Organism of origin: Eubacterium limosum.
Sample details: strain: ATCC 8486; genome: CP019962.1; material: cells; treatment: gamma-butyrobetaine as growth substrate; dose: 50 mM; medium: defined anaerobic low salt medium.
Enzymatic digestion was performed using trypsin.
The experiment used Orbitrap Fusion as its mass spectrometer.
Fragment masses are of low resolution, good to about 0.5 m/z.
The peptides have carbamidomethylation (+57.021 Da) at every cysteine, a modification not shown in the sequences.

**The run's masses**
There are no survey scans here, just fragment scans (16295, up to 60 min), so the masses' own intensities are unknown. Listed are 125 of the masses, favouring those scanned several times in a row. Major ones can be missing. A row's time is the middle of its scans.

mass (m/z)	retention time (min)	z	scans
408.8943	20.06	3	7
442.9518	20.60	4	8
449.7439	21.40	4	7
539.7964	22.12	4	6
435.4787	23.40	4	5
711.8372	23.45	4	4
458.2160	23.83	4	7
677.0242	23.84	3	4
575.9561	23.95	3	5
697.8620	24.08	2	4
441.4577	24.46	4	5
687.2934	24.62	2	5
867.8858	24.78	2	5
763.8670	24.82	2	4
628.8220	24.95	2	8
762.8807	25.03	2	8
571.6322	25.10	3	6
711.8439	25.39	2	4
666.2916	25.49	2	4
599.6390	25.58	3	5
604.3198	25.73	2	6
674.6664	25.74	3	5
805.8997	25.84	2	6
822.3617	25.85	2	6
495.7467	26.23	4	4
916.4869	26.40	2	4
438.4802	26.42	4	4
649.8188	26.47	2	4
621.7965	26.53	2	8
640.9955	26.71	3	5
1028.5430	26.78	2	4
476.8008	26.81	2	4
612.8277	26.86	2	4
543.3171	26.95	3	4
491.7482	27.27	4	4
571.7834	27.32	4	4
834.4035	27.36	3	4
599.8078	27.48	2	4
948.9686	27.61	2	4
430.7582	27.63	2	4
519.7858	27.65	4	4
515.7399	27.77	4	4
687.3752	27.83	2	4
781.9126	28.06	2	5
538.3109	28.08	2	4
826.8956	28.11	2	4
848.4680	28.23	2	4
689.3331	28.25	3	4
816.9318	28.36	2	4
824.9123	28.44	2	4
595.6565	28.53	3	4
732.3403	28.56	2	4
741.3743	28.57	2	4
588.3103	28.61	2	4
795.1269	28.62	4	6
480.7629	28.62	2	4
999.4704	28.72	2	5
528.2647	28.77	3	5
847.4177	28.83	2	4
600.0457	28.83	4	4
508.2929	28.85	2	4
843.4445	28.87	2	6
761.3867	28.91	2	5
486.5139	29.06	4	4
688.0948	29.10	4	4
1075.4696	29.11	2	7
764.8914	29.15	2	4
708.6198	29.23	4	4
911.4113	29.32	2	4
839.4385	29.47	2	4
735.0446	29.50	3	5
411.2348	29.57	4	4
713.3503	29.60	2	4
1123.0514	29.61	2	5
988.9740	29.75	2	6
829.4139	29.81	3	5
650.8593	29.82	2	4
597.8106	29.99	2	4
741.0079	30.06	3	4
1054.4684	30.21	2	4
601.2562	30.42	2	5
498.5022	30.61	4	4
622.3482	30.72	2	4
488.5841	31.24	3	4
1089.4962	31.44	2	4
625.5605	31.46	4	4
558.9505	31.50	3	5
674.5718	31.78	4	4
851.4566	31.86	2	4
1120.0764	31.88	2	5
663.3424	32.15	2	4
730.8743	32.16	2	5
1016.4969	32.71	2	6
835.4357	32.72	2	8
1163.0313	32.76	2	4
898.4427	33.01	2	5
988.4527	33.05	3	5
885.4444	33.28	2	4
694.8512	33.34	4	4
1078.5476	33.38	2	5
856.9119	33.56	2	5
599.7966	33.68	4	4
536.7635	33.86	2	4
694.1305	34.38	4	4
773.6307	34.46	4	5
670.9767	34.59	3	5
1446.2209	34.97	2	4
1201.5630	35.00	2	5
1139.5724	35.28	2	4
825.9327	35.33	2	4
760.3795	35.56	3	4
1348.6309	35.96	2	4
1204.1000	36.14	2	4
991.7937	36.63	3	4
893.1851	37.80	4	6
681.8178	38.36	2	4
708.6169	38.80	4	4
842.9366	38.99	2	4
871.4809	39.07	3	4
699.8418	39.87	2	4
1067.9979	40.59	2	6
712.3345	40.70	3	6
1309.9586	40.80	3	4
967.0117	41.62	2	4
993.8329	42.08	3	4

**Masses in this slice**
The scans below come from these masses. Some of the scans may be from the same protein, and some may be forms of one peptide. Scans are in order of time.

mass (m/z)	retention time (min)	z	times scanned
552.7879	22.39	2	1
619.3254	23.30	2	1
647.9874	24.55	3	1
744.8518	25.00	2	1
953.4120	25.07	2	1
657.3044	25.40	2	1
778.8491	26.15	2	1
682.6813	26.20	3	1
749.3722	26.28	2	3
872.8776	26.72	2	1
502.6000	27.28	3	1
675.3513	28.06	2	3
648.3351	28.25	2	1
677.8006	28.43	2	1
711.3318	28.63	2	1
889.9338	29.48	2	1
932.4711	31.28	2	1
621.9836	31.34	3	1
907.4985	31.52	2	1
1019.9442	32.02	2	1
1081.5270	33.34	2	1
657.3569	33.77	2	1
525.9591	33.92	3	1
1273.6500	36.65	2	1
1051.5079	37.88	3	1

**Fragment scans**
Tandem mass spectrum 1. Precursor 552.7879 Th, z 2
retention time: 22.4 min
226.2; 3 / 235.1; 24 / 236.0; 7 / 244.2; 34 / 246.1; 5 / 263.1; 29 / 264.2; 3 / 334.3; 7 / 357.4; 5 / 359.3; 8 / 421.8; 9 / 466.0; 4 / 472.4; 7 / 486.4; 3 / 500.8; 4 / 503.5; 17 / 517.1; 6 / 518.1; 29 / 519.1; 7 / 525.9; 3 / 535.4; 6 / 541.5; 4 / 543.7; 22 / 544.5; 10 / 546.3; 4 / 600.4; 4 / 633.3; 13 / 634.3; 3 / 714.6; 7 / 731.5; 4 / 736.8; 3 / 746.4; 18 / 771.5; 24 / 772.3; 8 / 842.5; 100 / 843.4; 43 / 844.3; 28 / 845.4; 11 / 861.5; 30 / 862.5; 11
Likeliest peptide: VYAGNNEIPK - firm, 99%
Peak annotations: 226.2 y2-18 | 235.1 a2 | 244.2 y2 | 263.1 b2 | 334.3 b3 | 357.4 y3 | 421.8 y8^2 | 486.4 y4 | 503.5 y9^2 | 543.7 precursor-18^2 | 600.4 y5 | 731.5 b7-17 | 771.5 y7 | 772.3 y7 iso1 | 842.5 y8 | 843.4 y8 iso1 | 861.5 b8 | 862.5 b8 iso1

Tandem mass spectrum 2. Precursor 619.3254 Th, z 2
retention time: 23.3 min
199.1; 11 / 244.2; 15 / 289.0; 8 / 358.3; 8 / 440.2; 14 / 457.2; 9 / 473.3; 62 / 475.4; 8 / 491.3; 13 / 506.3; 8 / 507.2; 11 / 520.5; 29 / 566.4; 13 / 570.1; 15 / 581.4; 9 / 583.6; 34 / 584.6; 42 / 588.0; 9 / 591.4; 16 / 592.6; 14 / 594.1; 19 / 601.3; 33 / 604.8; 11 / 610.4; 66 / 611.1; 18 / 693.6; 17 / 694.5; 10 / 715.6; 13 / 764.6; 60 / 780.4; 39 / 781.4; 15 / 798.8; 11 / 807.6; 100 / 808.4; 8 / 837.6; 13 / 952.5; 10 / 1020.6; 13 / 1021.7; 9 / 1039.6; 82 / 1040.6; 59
Likeliest peptide: VVSDGSYQIAAK - firm, 99%
Peak annotations: 199.1 b2 | 520.5 y10^2 | 570.1 y11^2 | 610.4 precursor-18^2 | 693.6 y6 | 694.5 y6 iso1 | 780.4 y7 | 781.4 y7 iso1 | 837.6 y8 | 952.5 y9 | 1020.6 b10 | 1021.7 b10 iso1 | 1039.6 y10 | 1040.6 y10 iso1

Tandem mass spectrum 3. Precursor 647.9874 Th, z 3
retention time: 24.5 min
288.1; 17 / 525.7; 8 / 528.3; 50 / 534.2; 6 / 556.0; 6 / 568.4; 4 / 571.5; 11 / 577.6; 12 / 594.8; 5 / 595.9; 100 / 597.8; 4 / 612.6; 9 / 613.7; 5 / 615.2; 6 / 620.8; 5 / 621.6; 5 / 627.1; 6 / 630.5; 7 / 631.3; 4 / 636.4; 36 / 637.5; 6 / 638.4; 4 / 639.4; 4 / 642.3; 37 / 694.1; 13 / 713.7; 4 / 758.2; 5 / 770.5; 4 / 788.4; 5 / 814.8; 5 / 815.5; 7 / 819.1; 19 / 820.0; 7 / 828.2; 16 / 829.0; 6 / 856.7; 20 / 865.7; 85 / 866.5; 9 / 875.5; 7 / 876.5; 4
Likeliest peptide: VLTNQGGHMESGTNIDIR - firm, 99%
Peak annotations: 288.1 y2 | 525.7 b10-18^2 or b10-17^2 | 528.3 a5 | 534.2 b10^2 | 568.4 y10^2 | 571.5 y16-18^3 | 577.6 y16^3 or b11^2 | 630.5 y5 | 631.3 y5 iso1 | 642.3 precursor-18^3 | 694.1 y13^2 | 713.7 b14^2 | 788.4 y7 | 814.8 y15^2 | 819.1 b16-18^2 | 828.2 b16^2 | 856.7 y16-18^2 or y16-17^2 | 865.7 y16^2 | 875.5 y8 | 876.5 y8 iso1

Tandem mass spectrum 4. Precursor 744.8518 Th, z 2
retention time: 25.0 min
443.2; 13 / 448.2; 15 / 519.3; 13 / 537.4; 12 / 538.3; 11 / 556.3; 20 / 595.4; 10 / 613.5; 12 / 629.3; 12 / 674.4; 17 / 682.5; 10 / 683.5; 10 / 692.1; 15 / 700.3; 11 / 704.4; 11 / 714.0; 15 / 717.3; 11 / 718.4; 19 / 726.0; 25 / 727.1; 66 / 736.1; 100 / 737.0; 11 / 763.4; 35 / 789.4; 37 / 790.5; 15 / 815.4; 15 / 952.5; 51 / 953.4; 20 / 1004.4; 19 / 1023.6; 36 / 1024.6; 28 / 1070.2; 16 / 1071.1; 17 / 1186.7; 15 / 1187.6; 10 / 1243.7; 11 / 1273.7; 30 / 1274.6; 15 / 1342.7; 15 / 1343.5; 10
Likeliest peptide: NTSYAYDGSGNLVK - firm, 99%
Peak annotations: 448.2 b4-18 | 519.3 b5-18 | 537.4 b5 | 674.4 y7 | 682.5 b6-18 | 700.3 b6 | 736.1 precursor-18^2 | 789.4 y8 | 790.5 y8 iso1 | 815.4 b7 | 952.5 y9 | 953.4 y9 iso1 | 1023.6 y10 | 1024.6 y10 iso1 | 1186.7 y11 | 1187.6 y11 iso1 | 1243.7 b12 | 1273.7 y12 | 1274.6 y12 iso1 | 1342.7 b13 | 1343.5 b13 iso1

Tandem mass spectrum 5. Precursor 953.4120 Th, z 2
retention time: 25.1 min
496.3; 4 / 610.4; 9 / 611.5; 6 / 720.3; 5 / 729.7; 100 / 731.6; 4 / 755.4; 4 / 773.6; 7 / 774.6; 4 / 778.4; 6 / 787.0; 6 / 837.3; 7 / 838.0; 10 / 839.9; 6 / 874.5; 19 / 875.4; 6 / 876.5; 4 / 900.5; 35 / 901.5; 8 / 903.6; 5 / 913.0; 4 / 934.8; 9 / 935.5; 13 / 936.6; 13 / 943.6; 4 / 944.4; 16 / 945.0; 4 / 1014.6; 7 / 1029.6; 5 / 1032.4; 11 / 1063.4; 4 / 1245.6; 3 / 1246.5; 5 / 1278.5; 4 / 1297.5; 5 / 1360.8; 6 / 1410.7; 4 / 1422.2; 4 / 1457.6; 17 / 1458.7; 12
Likeliest peptide: TMTDPN(+0.98)GNTVTYNYDAK - fair, 75% / TMTDPNGN(+0.98)TVTYNYDAK - speculative, 20%
Peak annotations (best match): 496.3 y4 | 610.4 y5 | 729.7 y13^2 | 755.4 y6-18 | 773.6 y6 | 774.6 y6 iso1 | 787.0 y14^2 | 874.5 y7 | 875.4 y7 iso1 | 944.4 precursor-18^2 | 1014.6 b10-18 | 1032.4 b10 | 1245.6 y11 | 1278.5 b12-18 | 1360.8 y12 | 1410.7 b13 | 1457.6 y13 | 1458.7 y13 iso1

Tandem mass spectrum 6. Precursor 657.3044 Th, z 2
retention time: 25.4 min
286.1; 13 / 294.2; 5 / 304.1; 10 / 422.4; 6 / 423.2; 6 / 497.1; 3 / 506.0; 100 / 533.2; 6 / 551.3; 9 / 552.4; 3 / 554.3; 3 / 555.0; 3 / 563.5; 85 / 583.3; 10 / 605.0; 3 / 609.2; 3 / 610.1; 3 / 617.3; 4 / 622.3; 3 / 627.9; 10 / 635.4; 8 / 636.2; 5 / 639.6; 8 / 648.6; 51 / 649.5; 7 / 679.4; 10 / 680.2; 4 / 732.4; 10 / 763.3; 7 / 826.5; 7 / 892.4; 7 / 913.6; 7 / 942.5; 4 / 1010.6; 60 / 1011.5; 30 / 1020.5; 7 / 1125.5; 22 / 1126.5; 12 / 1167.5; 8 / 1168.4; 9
Likeliest peptide: STDPSFQEQFK - firm, 99%
Peak annotations: 286.1 b3-18 | 294.2 y2 | 304.1 b3 | 422.4 y3 | 506.0 y8^2 | 551.3 y4 | 552.4 y4 iso1 | 554.3 y9-18^2 | 563.5 y9^2 | 617.3 b6-18 | 635.4 b6 | 648.6 precursor-18^2 | 679.4 y5 | 680.2 y5 iso1 | 763.3 b7 | 826.5 y6 | 892.4 b8 | 913.6 y7 | 1010.6 y8 | 1011.5 y8 iso1 | 1020.5 b9 | 1125.5 y9 | 1126.5 y9 iso1 | 1167.5 b10

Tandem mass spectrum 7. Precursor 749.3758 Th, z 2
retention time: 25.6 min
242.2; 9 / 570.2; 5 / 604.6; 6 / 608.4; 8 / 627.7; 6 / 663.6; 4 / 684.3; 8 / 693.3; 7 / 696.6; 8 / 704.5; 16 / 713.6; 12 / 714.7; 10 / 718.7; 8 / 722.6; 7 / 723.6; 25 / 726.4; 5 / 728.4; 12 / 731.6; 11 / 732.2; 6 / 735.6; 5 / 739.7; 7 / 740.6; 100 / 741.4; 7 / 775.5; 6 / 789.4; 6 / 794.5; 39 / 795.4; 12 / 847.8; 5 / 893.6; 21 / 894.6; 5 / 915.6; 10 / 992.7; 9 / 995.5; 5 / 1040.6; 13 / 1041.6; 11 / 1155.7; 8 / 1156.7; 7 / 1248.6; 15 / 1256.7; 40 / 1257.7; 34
Likeliest peptide: IQTDFVADTTTGTK - firm, 99%
Peak annotations: 242.2 b2 | 608.4 y6 | 704.5 b6 | 723.6 y7 | 740.6 precursor-18^2 | 775.5 b7 | 794.5 y8 | 795.4 y8 iso1 | 893.6 y9 | 894.6 y9 iso1 | 1040.6 y10 | 1155.7 y11 | 1156.7 y11 iso1 | 1256.7 y12 | 1257.7 y12 iso1

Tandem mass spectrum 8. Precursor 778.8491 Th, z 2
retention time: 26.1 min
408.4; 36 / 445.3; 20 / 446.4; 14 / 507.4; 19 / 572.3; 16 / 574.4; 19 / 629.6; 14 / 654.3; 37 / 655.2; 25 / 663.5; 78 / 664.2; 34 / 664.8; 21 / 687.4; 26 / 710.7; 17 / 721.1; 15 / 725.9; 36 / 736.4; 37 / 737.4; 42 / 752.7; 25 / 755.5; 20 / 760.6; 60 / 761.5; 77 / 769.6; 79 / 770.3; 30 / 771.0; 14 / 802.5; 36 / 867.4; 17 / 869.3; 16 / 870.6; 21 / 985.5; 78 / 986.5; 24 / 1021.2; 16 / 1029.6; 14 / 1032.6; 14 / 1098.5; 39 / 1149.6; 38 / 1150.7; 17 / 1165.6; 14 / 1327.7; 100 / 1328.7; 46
Likeliest peptide: TQNDIDDTFVCTK - firm, 99%
Peak annotations: 408.4 y3 | 507.4 y4 | 572.3 b5 | 654.3 y5 | 687.4 b6 | 755.5 y6 | 769.6 precursor-18^2 | 802.5 b7 | 870.6 y7 | 985.5 y8 | 986.5 y8 iso1 | 1032.6 b9-18 | 1098.5 y9 | 1149.6 b10 | 1150.7 b10 iso1 | 1327.7 y11 | 1328.7 y11 iso1

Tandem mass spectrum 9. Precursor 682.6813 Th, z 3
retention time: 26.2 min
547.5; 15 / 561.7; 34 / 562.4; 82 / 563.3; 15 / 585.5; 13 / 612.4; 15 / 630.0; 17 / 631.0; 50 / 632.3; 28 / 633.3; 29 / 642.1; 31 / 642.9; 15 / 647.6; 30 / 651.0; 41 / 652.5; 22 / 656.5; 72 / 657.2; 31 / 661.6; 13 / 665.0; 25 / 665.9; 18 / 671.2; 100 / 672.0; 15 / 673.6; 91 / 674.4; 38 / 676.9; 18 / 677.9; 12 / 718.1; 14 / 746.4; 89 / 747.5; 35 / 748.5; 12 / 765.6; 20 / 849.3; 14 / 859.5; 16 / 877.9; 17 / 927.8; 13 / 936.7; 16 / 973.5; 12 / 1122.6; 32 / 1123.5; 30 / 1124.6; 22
Likeliest peptide: TSKPVVGTTDSNINDGWVR - good, 90%
Peak annotations: 585.5 b12-18^2 | 612.4 b6 | 632.3 y5 | 642.1 b13-18^2 | 651.0 b13^2 | 676.9 precursor-18^3 | 718.1 y13^2 | 746.4 y6 | 747.5 y6 iso1 | 765.6 b15^2 | 859.5 y7 | 877.9 b17-18^2 | 936.7 b18^2 | 973.5 y8

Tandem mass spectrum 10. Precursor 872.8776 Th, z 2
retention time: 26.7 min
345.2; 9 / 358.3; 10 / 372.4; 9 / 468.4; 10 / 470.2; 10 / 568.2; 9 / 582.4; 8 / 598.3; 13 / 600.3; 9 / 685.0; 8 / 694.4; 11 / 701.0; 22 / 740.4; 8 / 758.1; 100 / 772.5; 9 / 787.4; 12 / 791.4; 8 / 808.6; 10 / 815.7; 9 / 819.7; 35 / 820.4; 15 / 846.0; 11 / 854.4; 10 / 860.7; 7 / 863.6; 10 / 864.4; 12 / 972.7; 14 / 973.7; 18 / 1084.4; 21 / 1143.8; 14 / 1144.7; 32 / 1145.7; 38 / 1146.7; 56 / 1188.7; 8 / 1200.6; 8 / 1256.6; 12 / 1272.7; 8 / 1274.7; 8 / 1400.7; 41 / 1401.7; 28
Likeliest peptide: MVNPDGSAFEYANDSK - good, 90%
Peak annotations: 345.2 b3 | 701.0 y13^2 | 758.1 y14^2 | 772.5 b8 | 808.6 y7-18 | 973.7 y8 | 1188.7 y11 | 1400.7 y13 | 1401.7 y13 iso1

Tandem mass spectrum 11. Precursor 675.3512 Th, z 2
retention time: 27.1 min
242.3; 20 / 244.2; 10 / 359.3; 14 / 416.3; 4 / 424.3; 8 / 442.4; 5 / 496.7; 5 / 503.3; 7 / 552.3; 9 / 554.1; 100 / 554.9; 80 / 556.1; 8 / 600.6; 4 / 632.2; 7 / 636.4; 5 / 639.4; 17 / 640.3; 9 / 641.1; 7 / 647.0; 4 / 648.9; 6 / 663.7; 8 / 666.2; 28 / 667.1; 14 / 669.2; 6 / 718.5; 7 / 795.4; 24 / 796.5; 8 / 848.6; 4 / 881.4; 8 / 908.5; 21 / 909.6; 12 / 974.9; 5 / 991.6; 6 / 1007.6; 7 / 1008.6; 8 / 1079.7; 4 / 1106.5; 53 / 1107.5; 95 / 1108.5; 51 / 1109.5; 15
Likeliest peptide: ISAAVLYESGDPK - firm, 99%
Peak annotations: 244.2 y2 or a3 | 359.3 y3 | 416.3 y4 | 424.3 b5-18 | 442.4 b5 | 503.3 y5 | 632.2 y6 | 666.2 precursor-18^2 | 718.5 b7 | 795.4 y7 | 796.5 y7 iso1 | 908.5 y8 | 909.6 y8 iso1 | 991.6 b10 | 1007.6 y9 | 1106.5 b11

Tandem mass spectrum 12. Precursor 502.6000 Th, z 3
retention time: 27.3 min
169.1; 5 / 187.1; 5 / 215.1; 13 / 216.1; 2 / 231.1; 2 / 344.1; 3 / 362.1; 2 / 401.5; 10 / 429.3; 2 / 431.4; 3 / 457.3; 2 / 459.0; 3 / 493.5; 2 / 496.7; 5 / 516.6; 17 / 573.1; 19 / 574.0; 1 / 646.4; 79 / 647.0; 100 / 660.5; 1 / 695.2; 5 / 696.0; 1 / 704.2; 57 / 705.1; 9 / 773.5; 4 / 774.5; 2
Likeliest peptide: VDFIDDDKQGIIK - firm, 99%
Peak annotations: 215.1 b2 | 362.1 b3 | 401.5 y7^2 | 431.4 y11^3 | 459.0 y8^2 | 496.7 precursor-18^3 | 516.6 y9^2 | 573.1 y10^2 | 646.4 y11^2 | 704.2 y12^2

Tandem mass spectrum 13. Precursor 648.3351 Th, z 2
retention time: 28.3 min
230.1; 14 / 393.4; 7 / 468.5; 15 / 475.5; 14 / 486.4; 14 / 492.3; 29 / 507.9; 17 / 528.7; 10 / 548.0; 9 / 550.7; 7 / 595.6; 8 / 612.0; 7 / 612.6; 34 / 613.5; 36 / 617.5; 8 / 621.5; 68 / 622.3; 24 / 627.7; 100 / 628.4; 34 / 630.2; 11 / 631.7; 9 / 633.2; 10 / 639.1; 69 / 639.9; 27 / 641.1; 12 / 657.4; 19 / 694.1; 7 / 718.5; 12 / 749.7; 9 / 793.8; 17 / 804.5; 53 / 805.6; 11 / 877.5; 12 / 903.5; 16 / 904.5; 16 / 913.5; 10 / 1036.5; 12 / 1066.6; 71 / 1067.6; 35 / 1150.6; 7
Likeliest peptide: TQYVFGNPELK - firm, 99%
Peak annotations: 230.1 b2 | 486.4 y4 | 492.3 b4 | 639.1 precursor-18^2 | 657.4 y6 | 804.5 y7 | 805.6 y7 iso1 | 903.5 y8 | 1036.5 b9 | 1066.6 y9 | 1067.6 y9 iso1

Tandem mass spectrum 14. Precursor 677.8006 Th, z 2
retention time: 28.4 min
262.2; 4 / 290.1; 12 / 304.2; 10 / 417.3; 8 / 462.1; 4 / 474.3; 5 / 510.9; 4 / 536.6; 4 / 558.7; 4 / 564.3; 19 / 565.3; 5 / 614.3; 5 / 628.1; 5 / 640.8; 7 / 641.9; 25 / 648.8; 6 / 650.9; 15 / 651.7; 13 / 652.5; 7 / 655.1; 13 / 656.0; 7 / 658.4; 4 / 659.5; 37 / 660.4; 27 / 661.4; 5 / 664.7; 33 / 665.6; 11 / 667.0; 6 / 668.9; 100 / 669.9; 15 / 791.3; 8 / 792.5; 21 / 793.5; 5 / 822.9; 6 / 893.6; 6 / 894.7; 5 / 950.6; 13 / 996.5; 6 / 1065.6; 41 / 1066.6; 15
Likeliest peptide: CEN(+0.98)GTIDFIER - firm, 99%
Peak annotations: 262.2 a2 | 290.1 b2 | 304.2 y2 | 417.3 y3 | 462.1 b4 | 564.3 y4 | 565.3 y4 iso1 | 658.4 b6-18 | 668.9 precursor-18^2 | 791.3 b7 | 792.5 y6 | 793.5 y6 iso1 | 893.6 y7 | 950.6 y8 | 1065.6 y9 | 1066.6 y9 iso1

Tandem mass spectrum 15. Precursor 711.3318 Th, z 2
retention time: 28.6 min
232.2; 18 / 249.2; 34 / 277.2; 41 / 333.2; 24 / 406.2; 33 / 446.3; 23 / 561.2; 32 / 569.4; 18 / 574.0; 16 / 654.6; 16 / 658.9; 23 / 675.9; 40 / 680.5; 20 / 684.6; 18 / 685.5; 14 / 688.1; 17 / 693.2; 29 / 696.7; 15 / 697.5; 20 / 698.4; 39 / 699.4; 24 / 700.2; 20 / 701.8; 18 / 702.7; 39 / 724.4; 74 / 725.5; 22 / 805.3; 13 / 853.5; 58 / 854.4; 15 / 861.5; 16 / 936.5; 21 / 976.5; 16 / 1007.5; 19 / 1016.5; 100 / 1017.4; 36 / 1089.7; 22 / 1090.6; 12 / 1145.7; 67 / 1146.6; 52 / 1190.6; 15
Likeliest peptide: LYEYEYDITGR - firm, 99%
Peak annotations: 232.2 y2 | 249.2 a2 | 277.2 b2 | 333.2 y3 | 406.2 b3 | 446.3 y4 | 561.2 y5 | 569.4 b4 | 698.4 b5 | 702.7 precursor-18^2 | 724.4 y6 | 725.5 y6 iso1 | 853.5 y7 | 854.4 y7 iso1 | 861.5 b6 | 976.5 b7 | 1016.5 y8 | 1017.4 y8 iso1 | 1089.7 b8 | 1090.6 b8 iso1 | 1145.7 y9 | 1146.6 y9 iso1 | 1190.6 b9

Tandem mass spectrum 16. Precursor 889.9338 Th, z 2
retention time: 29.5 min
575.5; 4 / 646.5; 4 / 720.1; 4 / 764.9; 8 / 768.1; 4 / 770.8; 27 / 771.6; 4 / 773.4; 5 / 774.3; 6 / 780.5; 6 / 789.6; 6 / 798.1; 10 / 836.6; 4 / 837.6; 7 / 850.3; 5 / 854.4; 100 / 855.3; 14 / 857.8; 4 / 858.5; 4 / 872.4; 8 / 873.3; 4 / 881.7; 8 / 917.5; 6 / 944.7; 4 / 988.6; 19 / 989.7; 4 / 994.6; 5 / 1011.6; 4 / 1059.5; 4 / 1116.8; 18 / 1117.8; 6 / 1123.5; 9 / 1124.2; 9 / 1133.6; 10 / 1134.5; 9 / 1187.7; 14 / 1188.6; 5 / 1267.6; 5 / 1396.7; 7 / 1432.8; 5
Likeliest peptide: STANSMAGAAQDVDILSK - good, 90%
Peak annotations: 575.5 y5 | 773.4 b9-18 | 789.6 y7 | 917.5 y8 | 988.6 y9 | 989.7 y9 iso1 | 1059.5 y10 | 1116.8 y11 | 1117.8 y11 iso1 | 1187.7 y12 | 1188.6 y12 iso1 | 1432.8 b15

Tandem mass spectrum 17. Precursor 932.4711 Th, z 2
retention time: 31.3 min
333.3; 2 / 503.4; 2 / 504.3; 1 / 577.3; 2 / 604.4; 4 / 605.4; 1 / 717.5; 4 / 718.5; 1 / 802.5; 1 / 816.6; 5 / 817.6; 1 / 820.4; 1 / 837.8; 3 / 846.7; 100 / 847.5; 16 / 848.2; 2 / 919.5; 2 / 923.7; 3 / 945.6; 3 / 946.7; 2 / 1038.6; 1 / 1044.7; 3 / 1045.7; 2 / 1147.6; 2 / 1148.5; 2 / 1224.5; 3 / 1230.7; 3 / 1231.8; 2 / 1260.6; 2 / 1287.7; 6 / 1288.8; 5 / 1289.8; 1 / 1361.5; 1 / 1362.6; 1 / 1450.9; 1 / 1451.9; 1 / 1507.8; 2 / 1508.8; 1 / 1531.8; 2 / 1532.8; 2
Likeliest peptide: TAPSGYGGEVEVLTGIDAK - firm, 99%
Peak annotations: 333.3 y3 | 577.3 b6 | 604.4 y6 | 605.4 y6 iso1 | 717.5 y7 | 718.5 y7 iso1 | 816.6 y8 | 817.6 y8 iso1 | 820.4 b9 | 846.7 y17^2 | 919.5 b10 | 923.7 precursor-18^2 | 945.6 y9 | 946.7 y9 iso1 | 1044.7 y10 | 1045.7 y10 iso1 | 1147.6 b12 | 1148.5 b12 iso1 | 1230.7 y12 | 1231.8 y12 iso1 | 1260.6 b13 | 1287.7 y13 | 1288.8 y13 iso1 | 1531.8 b16 | 1532.8 b16 iso1

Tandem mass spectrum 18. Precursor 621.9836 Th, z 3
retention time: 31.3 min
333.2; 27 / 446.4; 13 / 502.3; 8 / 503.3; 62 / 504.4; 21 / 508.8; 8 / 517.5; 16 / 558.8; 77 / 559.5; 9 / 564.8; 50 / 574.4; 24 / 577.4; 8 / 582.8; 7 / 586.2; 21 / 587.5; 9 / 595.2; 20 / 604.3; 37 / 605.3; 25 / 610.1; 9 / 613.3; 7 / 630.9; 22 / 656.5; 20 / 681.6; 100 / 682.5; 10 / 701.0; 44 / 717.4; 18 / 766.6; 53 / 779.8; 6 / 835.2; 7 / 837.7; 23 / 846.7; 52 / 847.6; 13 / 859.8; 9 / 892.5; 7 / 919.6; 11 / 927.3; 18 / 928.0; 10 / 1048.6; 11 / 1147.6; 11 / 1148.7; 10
The same neutral mass as scan 17, at another charge and at about the same time. The peaks in common include scan 17's b6, b10, b12, y3, y6, y7 and y17^2.
Likeliest peptide: TAPSGYGGEVEVLTGIDAK - firm, 99%
Peak annotations: 333.2 y3 | 446.4 y4 | 503.3 y5 | 504.4 y5 iso1 | 574.4 b12^2 | 577.4 b6 | 587.5 y11^2 | 604.3 y6 | 630.9 b13^2 | 681.6 b14^2 | 701.0 b15-18^2 | 717.4 y7 | 766.6 b16^2 | 837.7 y17-18^2 | 846.7 y17^2 | 859.8 b18^2 | 919.6 b10 | 1048.6 b11 | 1147.6 b12 | 1148.7 b12 iso1

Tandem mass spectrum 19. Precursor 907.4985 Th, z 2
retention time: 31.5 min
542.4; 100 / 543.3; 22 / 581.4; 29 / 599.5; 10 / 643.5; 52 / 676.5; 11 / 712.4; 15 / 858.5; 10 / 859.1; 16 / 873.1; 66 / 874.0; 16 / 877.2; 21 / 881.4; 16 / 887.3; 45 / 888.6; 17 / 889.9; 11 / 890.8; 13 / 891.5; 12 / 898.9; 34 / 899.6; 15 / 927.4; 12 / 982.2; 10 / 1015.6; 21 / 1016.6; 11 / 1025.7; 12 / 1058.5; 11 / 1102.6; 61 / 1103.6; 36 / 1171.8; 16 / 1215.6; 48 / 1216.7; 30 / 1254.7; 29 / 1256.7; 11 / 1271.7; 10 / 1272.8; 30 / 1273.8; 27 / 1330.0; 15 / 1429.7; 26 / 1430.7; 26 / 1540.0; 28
Likeliest peptide: ITGITILSQN(+0.98)ETPGLGAK - good, 85%
Peak annotations: 542.4 y6 | 543.3 y6 iso1 | 581.4 b6-18 | 599.5 b6 | 643.5 y7 | 712.4 b7 | 887.3 y9 | 898.9 precursor-18^2 | 927.4 b9 | 1015.6 y10 | 1016.6 y10 iso1 | 1025.7 b10-17 | 1102.6 y11 | 1103.6 y11 iso1 | 1171.8 b11 | 1215.6 y12 | 1216.7 y12 iso1 | 1254.7 b12-18 | 1272.8 b12 | 1273.8 b12 iso1 | 1429.7 y14 | 1430.7 y14 iso1 | 1540.0 b15

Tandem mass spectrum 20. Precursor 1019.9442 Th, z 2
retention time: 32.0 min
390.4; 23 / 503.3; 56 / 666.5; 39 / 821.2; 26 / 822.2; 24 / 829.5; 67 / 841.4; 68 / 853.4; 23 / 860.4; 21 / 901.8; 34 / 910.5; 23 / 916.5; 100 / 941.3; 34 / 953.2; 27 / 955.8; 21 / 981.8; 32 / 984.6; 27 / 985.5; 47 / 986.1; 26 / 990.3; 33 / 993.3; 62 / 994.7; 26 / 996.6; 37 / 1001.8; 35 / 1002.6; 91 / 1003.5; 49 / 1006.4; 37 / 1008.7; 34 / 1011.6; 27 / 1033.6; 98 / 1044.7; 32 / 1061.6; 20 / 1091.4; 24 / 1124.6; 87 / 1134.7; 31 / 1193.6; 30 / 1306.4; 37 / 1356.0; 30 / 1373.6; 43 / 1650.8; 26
Likeliest peptide: GYYYDNETGFYYLQSR - good, 90%
Peak annotations: 390.4 y3 | 503.3 y4 | 666.5 y5 | 829.5 y6 | 1006.4 b8 | 1033.6 y8 | 1134.7 y9 | 1193.6 b10-17 | 1373.6 b11

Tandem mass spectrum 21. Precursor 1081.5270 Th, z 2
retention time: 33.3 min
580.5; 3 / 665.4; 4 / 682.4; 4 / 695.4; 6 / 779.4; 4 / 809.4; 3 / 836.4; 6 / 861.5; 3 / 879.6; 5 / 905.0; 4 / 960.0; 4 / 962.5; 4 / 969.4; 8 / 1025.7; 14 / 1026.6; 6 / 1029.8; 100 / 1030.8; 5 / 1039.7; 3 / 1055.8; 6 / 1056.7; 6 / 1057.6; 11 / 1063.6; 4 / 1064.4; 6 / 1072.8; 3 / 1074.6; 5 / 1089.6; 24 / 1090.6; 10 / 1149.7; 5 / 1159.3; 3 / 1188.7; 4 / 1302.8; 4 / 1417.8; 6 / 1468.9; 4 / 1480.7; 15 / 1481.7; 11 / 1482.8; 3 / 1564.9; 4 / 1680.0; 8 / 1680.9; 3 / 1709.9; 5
Likeliest peptide: LNLINNPSFELAGDSDMSPK - tentative, 60%
Peak annotations: 665.4 b6-17 | 682.4 b6 | 836.4 y8 | 1072.8 precursor-18^2 | 1149.7 y11 | 1480.7 y14 | 1481.7 y14 iso1

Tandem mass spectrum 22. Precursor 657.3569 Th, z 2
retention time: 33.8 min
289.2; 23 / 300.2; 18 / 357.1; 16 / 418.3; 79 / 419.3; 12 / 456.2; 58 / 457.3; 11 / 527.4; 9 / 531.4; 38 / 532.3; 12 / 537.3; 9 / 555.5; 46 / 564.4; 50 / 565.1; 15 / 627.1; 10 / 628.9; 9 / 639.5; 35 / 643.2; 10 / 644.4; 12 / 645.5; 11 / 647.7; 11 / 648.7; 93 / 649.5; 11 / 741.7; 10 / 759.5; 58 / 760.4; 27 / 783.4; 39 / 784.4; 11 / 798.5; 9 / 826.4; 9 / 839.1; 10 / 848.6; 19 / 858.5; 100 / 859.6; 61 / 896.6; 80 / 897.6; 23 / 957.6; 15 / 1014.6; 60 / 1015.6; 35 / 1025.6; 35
Likeliest peptide: ILVVEDNEINR - tentative, 40%
Peak annotations: 289.2 y2 | 531.4 y4 | 532.3 y4 iso1 | 648.7 precursor-18^2 | 760.4 y6 | 783.4 b7 | 784.4 b7 iso1 | 1025.6 b9

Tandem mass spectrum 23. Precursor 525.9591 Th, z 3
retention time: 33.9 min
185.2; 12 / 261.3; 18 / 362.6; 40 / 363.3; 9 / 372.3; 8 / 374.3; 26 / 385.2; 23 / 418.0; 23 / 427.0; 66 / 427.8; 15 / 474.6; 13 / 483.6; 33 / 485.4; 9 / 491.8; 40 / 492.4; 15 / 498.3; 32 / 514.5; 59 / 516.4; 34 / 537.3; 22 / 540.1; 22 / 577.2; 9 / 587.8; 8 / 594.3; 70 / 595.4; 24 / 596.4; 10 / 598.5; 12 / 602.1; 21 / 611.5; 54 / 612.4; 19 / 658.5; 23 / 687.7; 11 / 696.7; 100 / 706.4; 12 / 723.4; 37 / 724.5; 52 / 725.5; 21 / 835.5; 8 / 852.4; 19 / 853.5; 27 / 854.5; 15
Likeliest peptide: AIAEILLEEGYINK - firm, 99%
Peak annotations: 185.2 b2 | 261.3 y2 | 362.6 b7^2 or y6^2 | 374.3 y3 | 385.2 b4 | 427.0 y7^2 | 483.6 y8^2 | 491.8 b9^2 | 498.3 b5 | 537.3 y4 | 540.1 y9^2 | 594.3 y5 | 595.4 y5 iso1 | 602.1 b11^2 | 611.5 b6 | 612.4 b6 iso1 | 658.5 b12^2 | 696.7 y12^2 | 723.4 y6 | 724.5 b7 | 725.5 b7 iso1 | 852.4 y7 | 853.5 b8 | 854.5 b8 iso1

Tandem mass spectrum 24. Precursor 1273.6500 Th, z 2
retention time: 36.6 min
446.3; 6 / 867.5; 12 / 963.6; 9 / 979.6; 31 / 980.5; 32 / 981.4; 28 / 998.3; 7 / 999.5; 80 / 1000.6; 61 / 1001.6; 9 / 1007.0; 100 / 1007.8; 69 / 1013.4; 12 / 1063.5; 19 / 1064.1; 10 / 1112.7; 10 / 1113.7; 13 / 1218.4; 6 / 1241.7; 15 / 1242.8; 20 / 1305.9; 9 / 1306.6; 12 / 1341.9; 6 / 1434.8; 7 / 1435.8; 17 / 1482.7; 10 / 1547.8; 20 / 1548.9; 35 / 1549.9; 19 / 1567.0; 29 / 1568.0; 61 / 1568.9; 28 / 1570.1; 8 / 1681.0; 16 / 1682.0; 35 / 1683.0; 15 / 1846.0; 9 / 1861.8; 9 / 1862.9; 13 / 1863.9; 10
Likeliest peptide: EYEIPAYNPEVEIPITGEILEK - good, 90%
Peak annotations: 980.5 b8 | 999.5 y9 | 1000.6 y9 iso1 | 1007.0 y18^2 | 1063.5 y19^2 | 1112.7 y10 | 1241.7 y11 | 1434.8 b12 | 1547.8 b13 | 1548.9 y14-18 | 1567.0 y14 | 1681.0 y15

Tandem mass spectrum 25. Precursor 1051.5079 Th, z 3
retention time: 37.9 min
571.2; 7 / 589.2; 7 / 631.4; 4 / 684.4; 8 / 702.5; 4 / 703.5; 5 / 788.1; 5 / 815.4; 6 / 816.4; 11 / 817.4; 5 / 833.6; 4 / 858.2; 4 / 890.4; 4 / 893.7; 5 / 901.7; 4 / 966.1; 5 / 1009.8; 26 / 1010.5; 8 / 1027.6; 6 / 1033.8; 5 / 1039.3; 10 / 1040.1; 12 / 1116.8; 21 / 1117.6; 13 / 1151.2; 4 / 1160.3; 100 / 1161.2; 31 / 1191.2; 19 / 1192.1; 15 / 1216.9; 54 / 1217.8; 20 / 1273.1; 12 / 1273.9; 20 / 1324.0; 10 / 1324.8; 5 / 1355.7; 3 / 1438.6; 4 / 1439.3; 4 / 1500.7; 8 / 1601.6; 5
Likeliest peptide: EFDNTLISDVSENLGEVYVNTESNVHVK as its M+1 isotope - good, 90%
Peak annotations: 589.2 b5-18 | 788.1 y14^2 | 815.4 b7-18 | 816.4 b7-17 | 817.4 b7-17 iso1 | 833.6 b7 | 901.7 y16^2 | 966.1 y17^2 | 1009.8 y18^2 | 1010.5 y9-17 | 1027.6 y9 | 1116.8 y20^2 | 1151.2 y21-18^2 | 1160.3 y21^2 | 1216.9 y22^2 | 1273.1 y23^2 | 1324.0 y24^2 | 1438.6 y26^2 | 1500.7 y13-17

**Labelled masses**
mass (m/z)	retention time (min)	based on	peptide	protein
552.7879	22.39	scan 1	VYAGNNEIPK	rpsH
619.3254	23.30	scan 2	VVSDGSYQIAAK	Uncharacterized protein (A0AAC9QR19)
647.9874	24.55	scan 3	VLTNQGGHMESGTNIDIR	Uncharacterized protein (A0AAC9QR19)
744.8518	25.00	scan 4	NTSYAYDGSGNLVK	Uncharacterized protein (A0AAC9QR19)
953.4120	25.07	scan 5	TMTDPN(+0.98)GNTVTYNYDAK (site uncertain)	Uncharacterized protein (A0AAC9QR19)
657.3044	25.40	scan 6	STDPSFQEQFK	rnfG
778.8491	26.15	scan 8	TQNDIDDTFVCTK	Uncharacterized protein (A0AAC9QR19)
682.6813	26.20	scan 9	TSKPVVGTTDSNINDGWVR	Uncharacterized protein (A0AAC9QR19)
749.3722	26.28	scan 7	IQTDFVADTTTGTK	Uncharacterized protein (A0AAC9QR19)
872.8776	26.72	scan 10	MVNPDGSAFEYANDSK	Uncharacterized protein (A0AAC9QR19)
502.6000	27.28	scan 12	VDFIDDDKQGIIK	rpsH
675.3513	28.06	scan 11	ISAAVLYESGDPK	Uncharacterized protein (A0AAC9QR19)
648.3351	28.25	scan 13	TQYVFGNPELK	Uncharacterized protein (A0AAC9QR19)
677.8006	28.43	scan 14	CEN(+0.98)GTIDFIER	Uncharacterized protein (A0AAC9QR19)
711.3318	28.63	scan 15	LYEYEYDITGR	Uncharacterized protein (A0AAC9QR19)
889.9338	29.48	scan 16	STANSMAGAAQDVDILSK	Uncharacterized protein (A0AAC9QR19)
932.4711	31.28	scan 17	TAPSGYGGEVEVLTGIDAK	rnfG
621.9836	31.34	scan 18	TAPSGYGGEVEVLTGIDAK	rnfG
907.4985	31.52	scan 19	ITGITILSQN(+0.98)ETPGLGAK	rnfG
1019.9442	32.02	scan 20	GYYYDNETGFYYLQSR	Uncharacterized protein (A0AAC9QR19)
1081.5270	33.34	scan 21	LNLINNPSFELAGDSDMSPK (uncertain)	Uncharacterized protein (A0AAC9QR19), if the peptide is right
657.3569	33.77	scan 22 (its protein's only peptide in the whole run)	ILVVEDNEINR (only a guess)	Stage 0 sporulation protein A homolog (A0A6N3AWE4), if the peptide is right (rests on one peptide)
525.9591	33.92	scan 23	AIAEILLEEGYINK	rpsH
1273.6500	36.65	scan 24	EYEIPAYNPEVEIPITGEILEK	Uncharacterized protein (A0AAC9QR19)
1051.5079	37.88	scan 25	EFDNTLISDVSENLGEVYVNTESNVHVK as its M+1 isotope	Uncharacterized protein (A0AAC9QR19)

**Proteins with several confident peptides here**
- Scans 1, 12 and 23: 3 peptides of Small ribosomal subunit protein uS8 (rpsH, A0A0U2VHD9). These scans cover residues 35-61 and 87-96 of its 132 residues.
- Scans 2, 3, 4, 5, 7, 8, 9, 10, 11, 13, 14, 15, 16, 20, 24 and 25: 16 peptides of Uncharacterized protein (B2M23_00660, A0AAC9QR19). These scans cover residues 26-47, 81-108, 247-257, 326-338, 706-719, 899-916, 959-991, 1119-1131, 1226-1241, 1374-1385, 1392-1409, 1597-1613, 1759-1769, 1809-1819 and 2124-2139 of its 2366 residues. Scan 21 may belong here too.
- Scans 6, 17, 18 and 19: 3 peptides of Ion-translocating oxidoreductase complex subunit G (rnfG, A0AAC9QY81). These scans cover residues 105-123 and 126-154 of its 209 residues.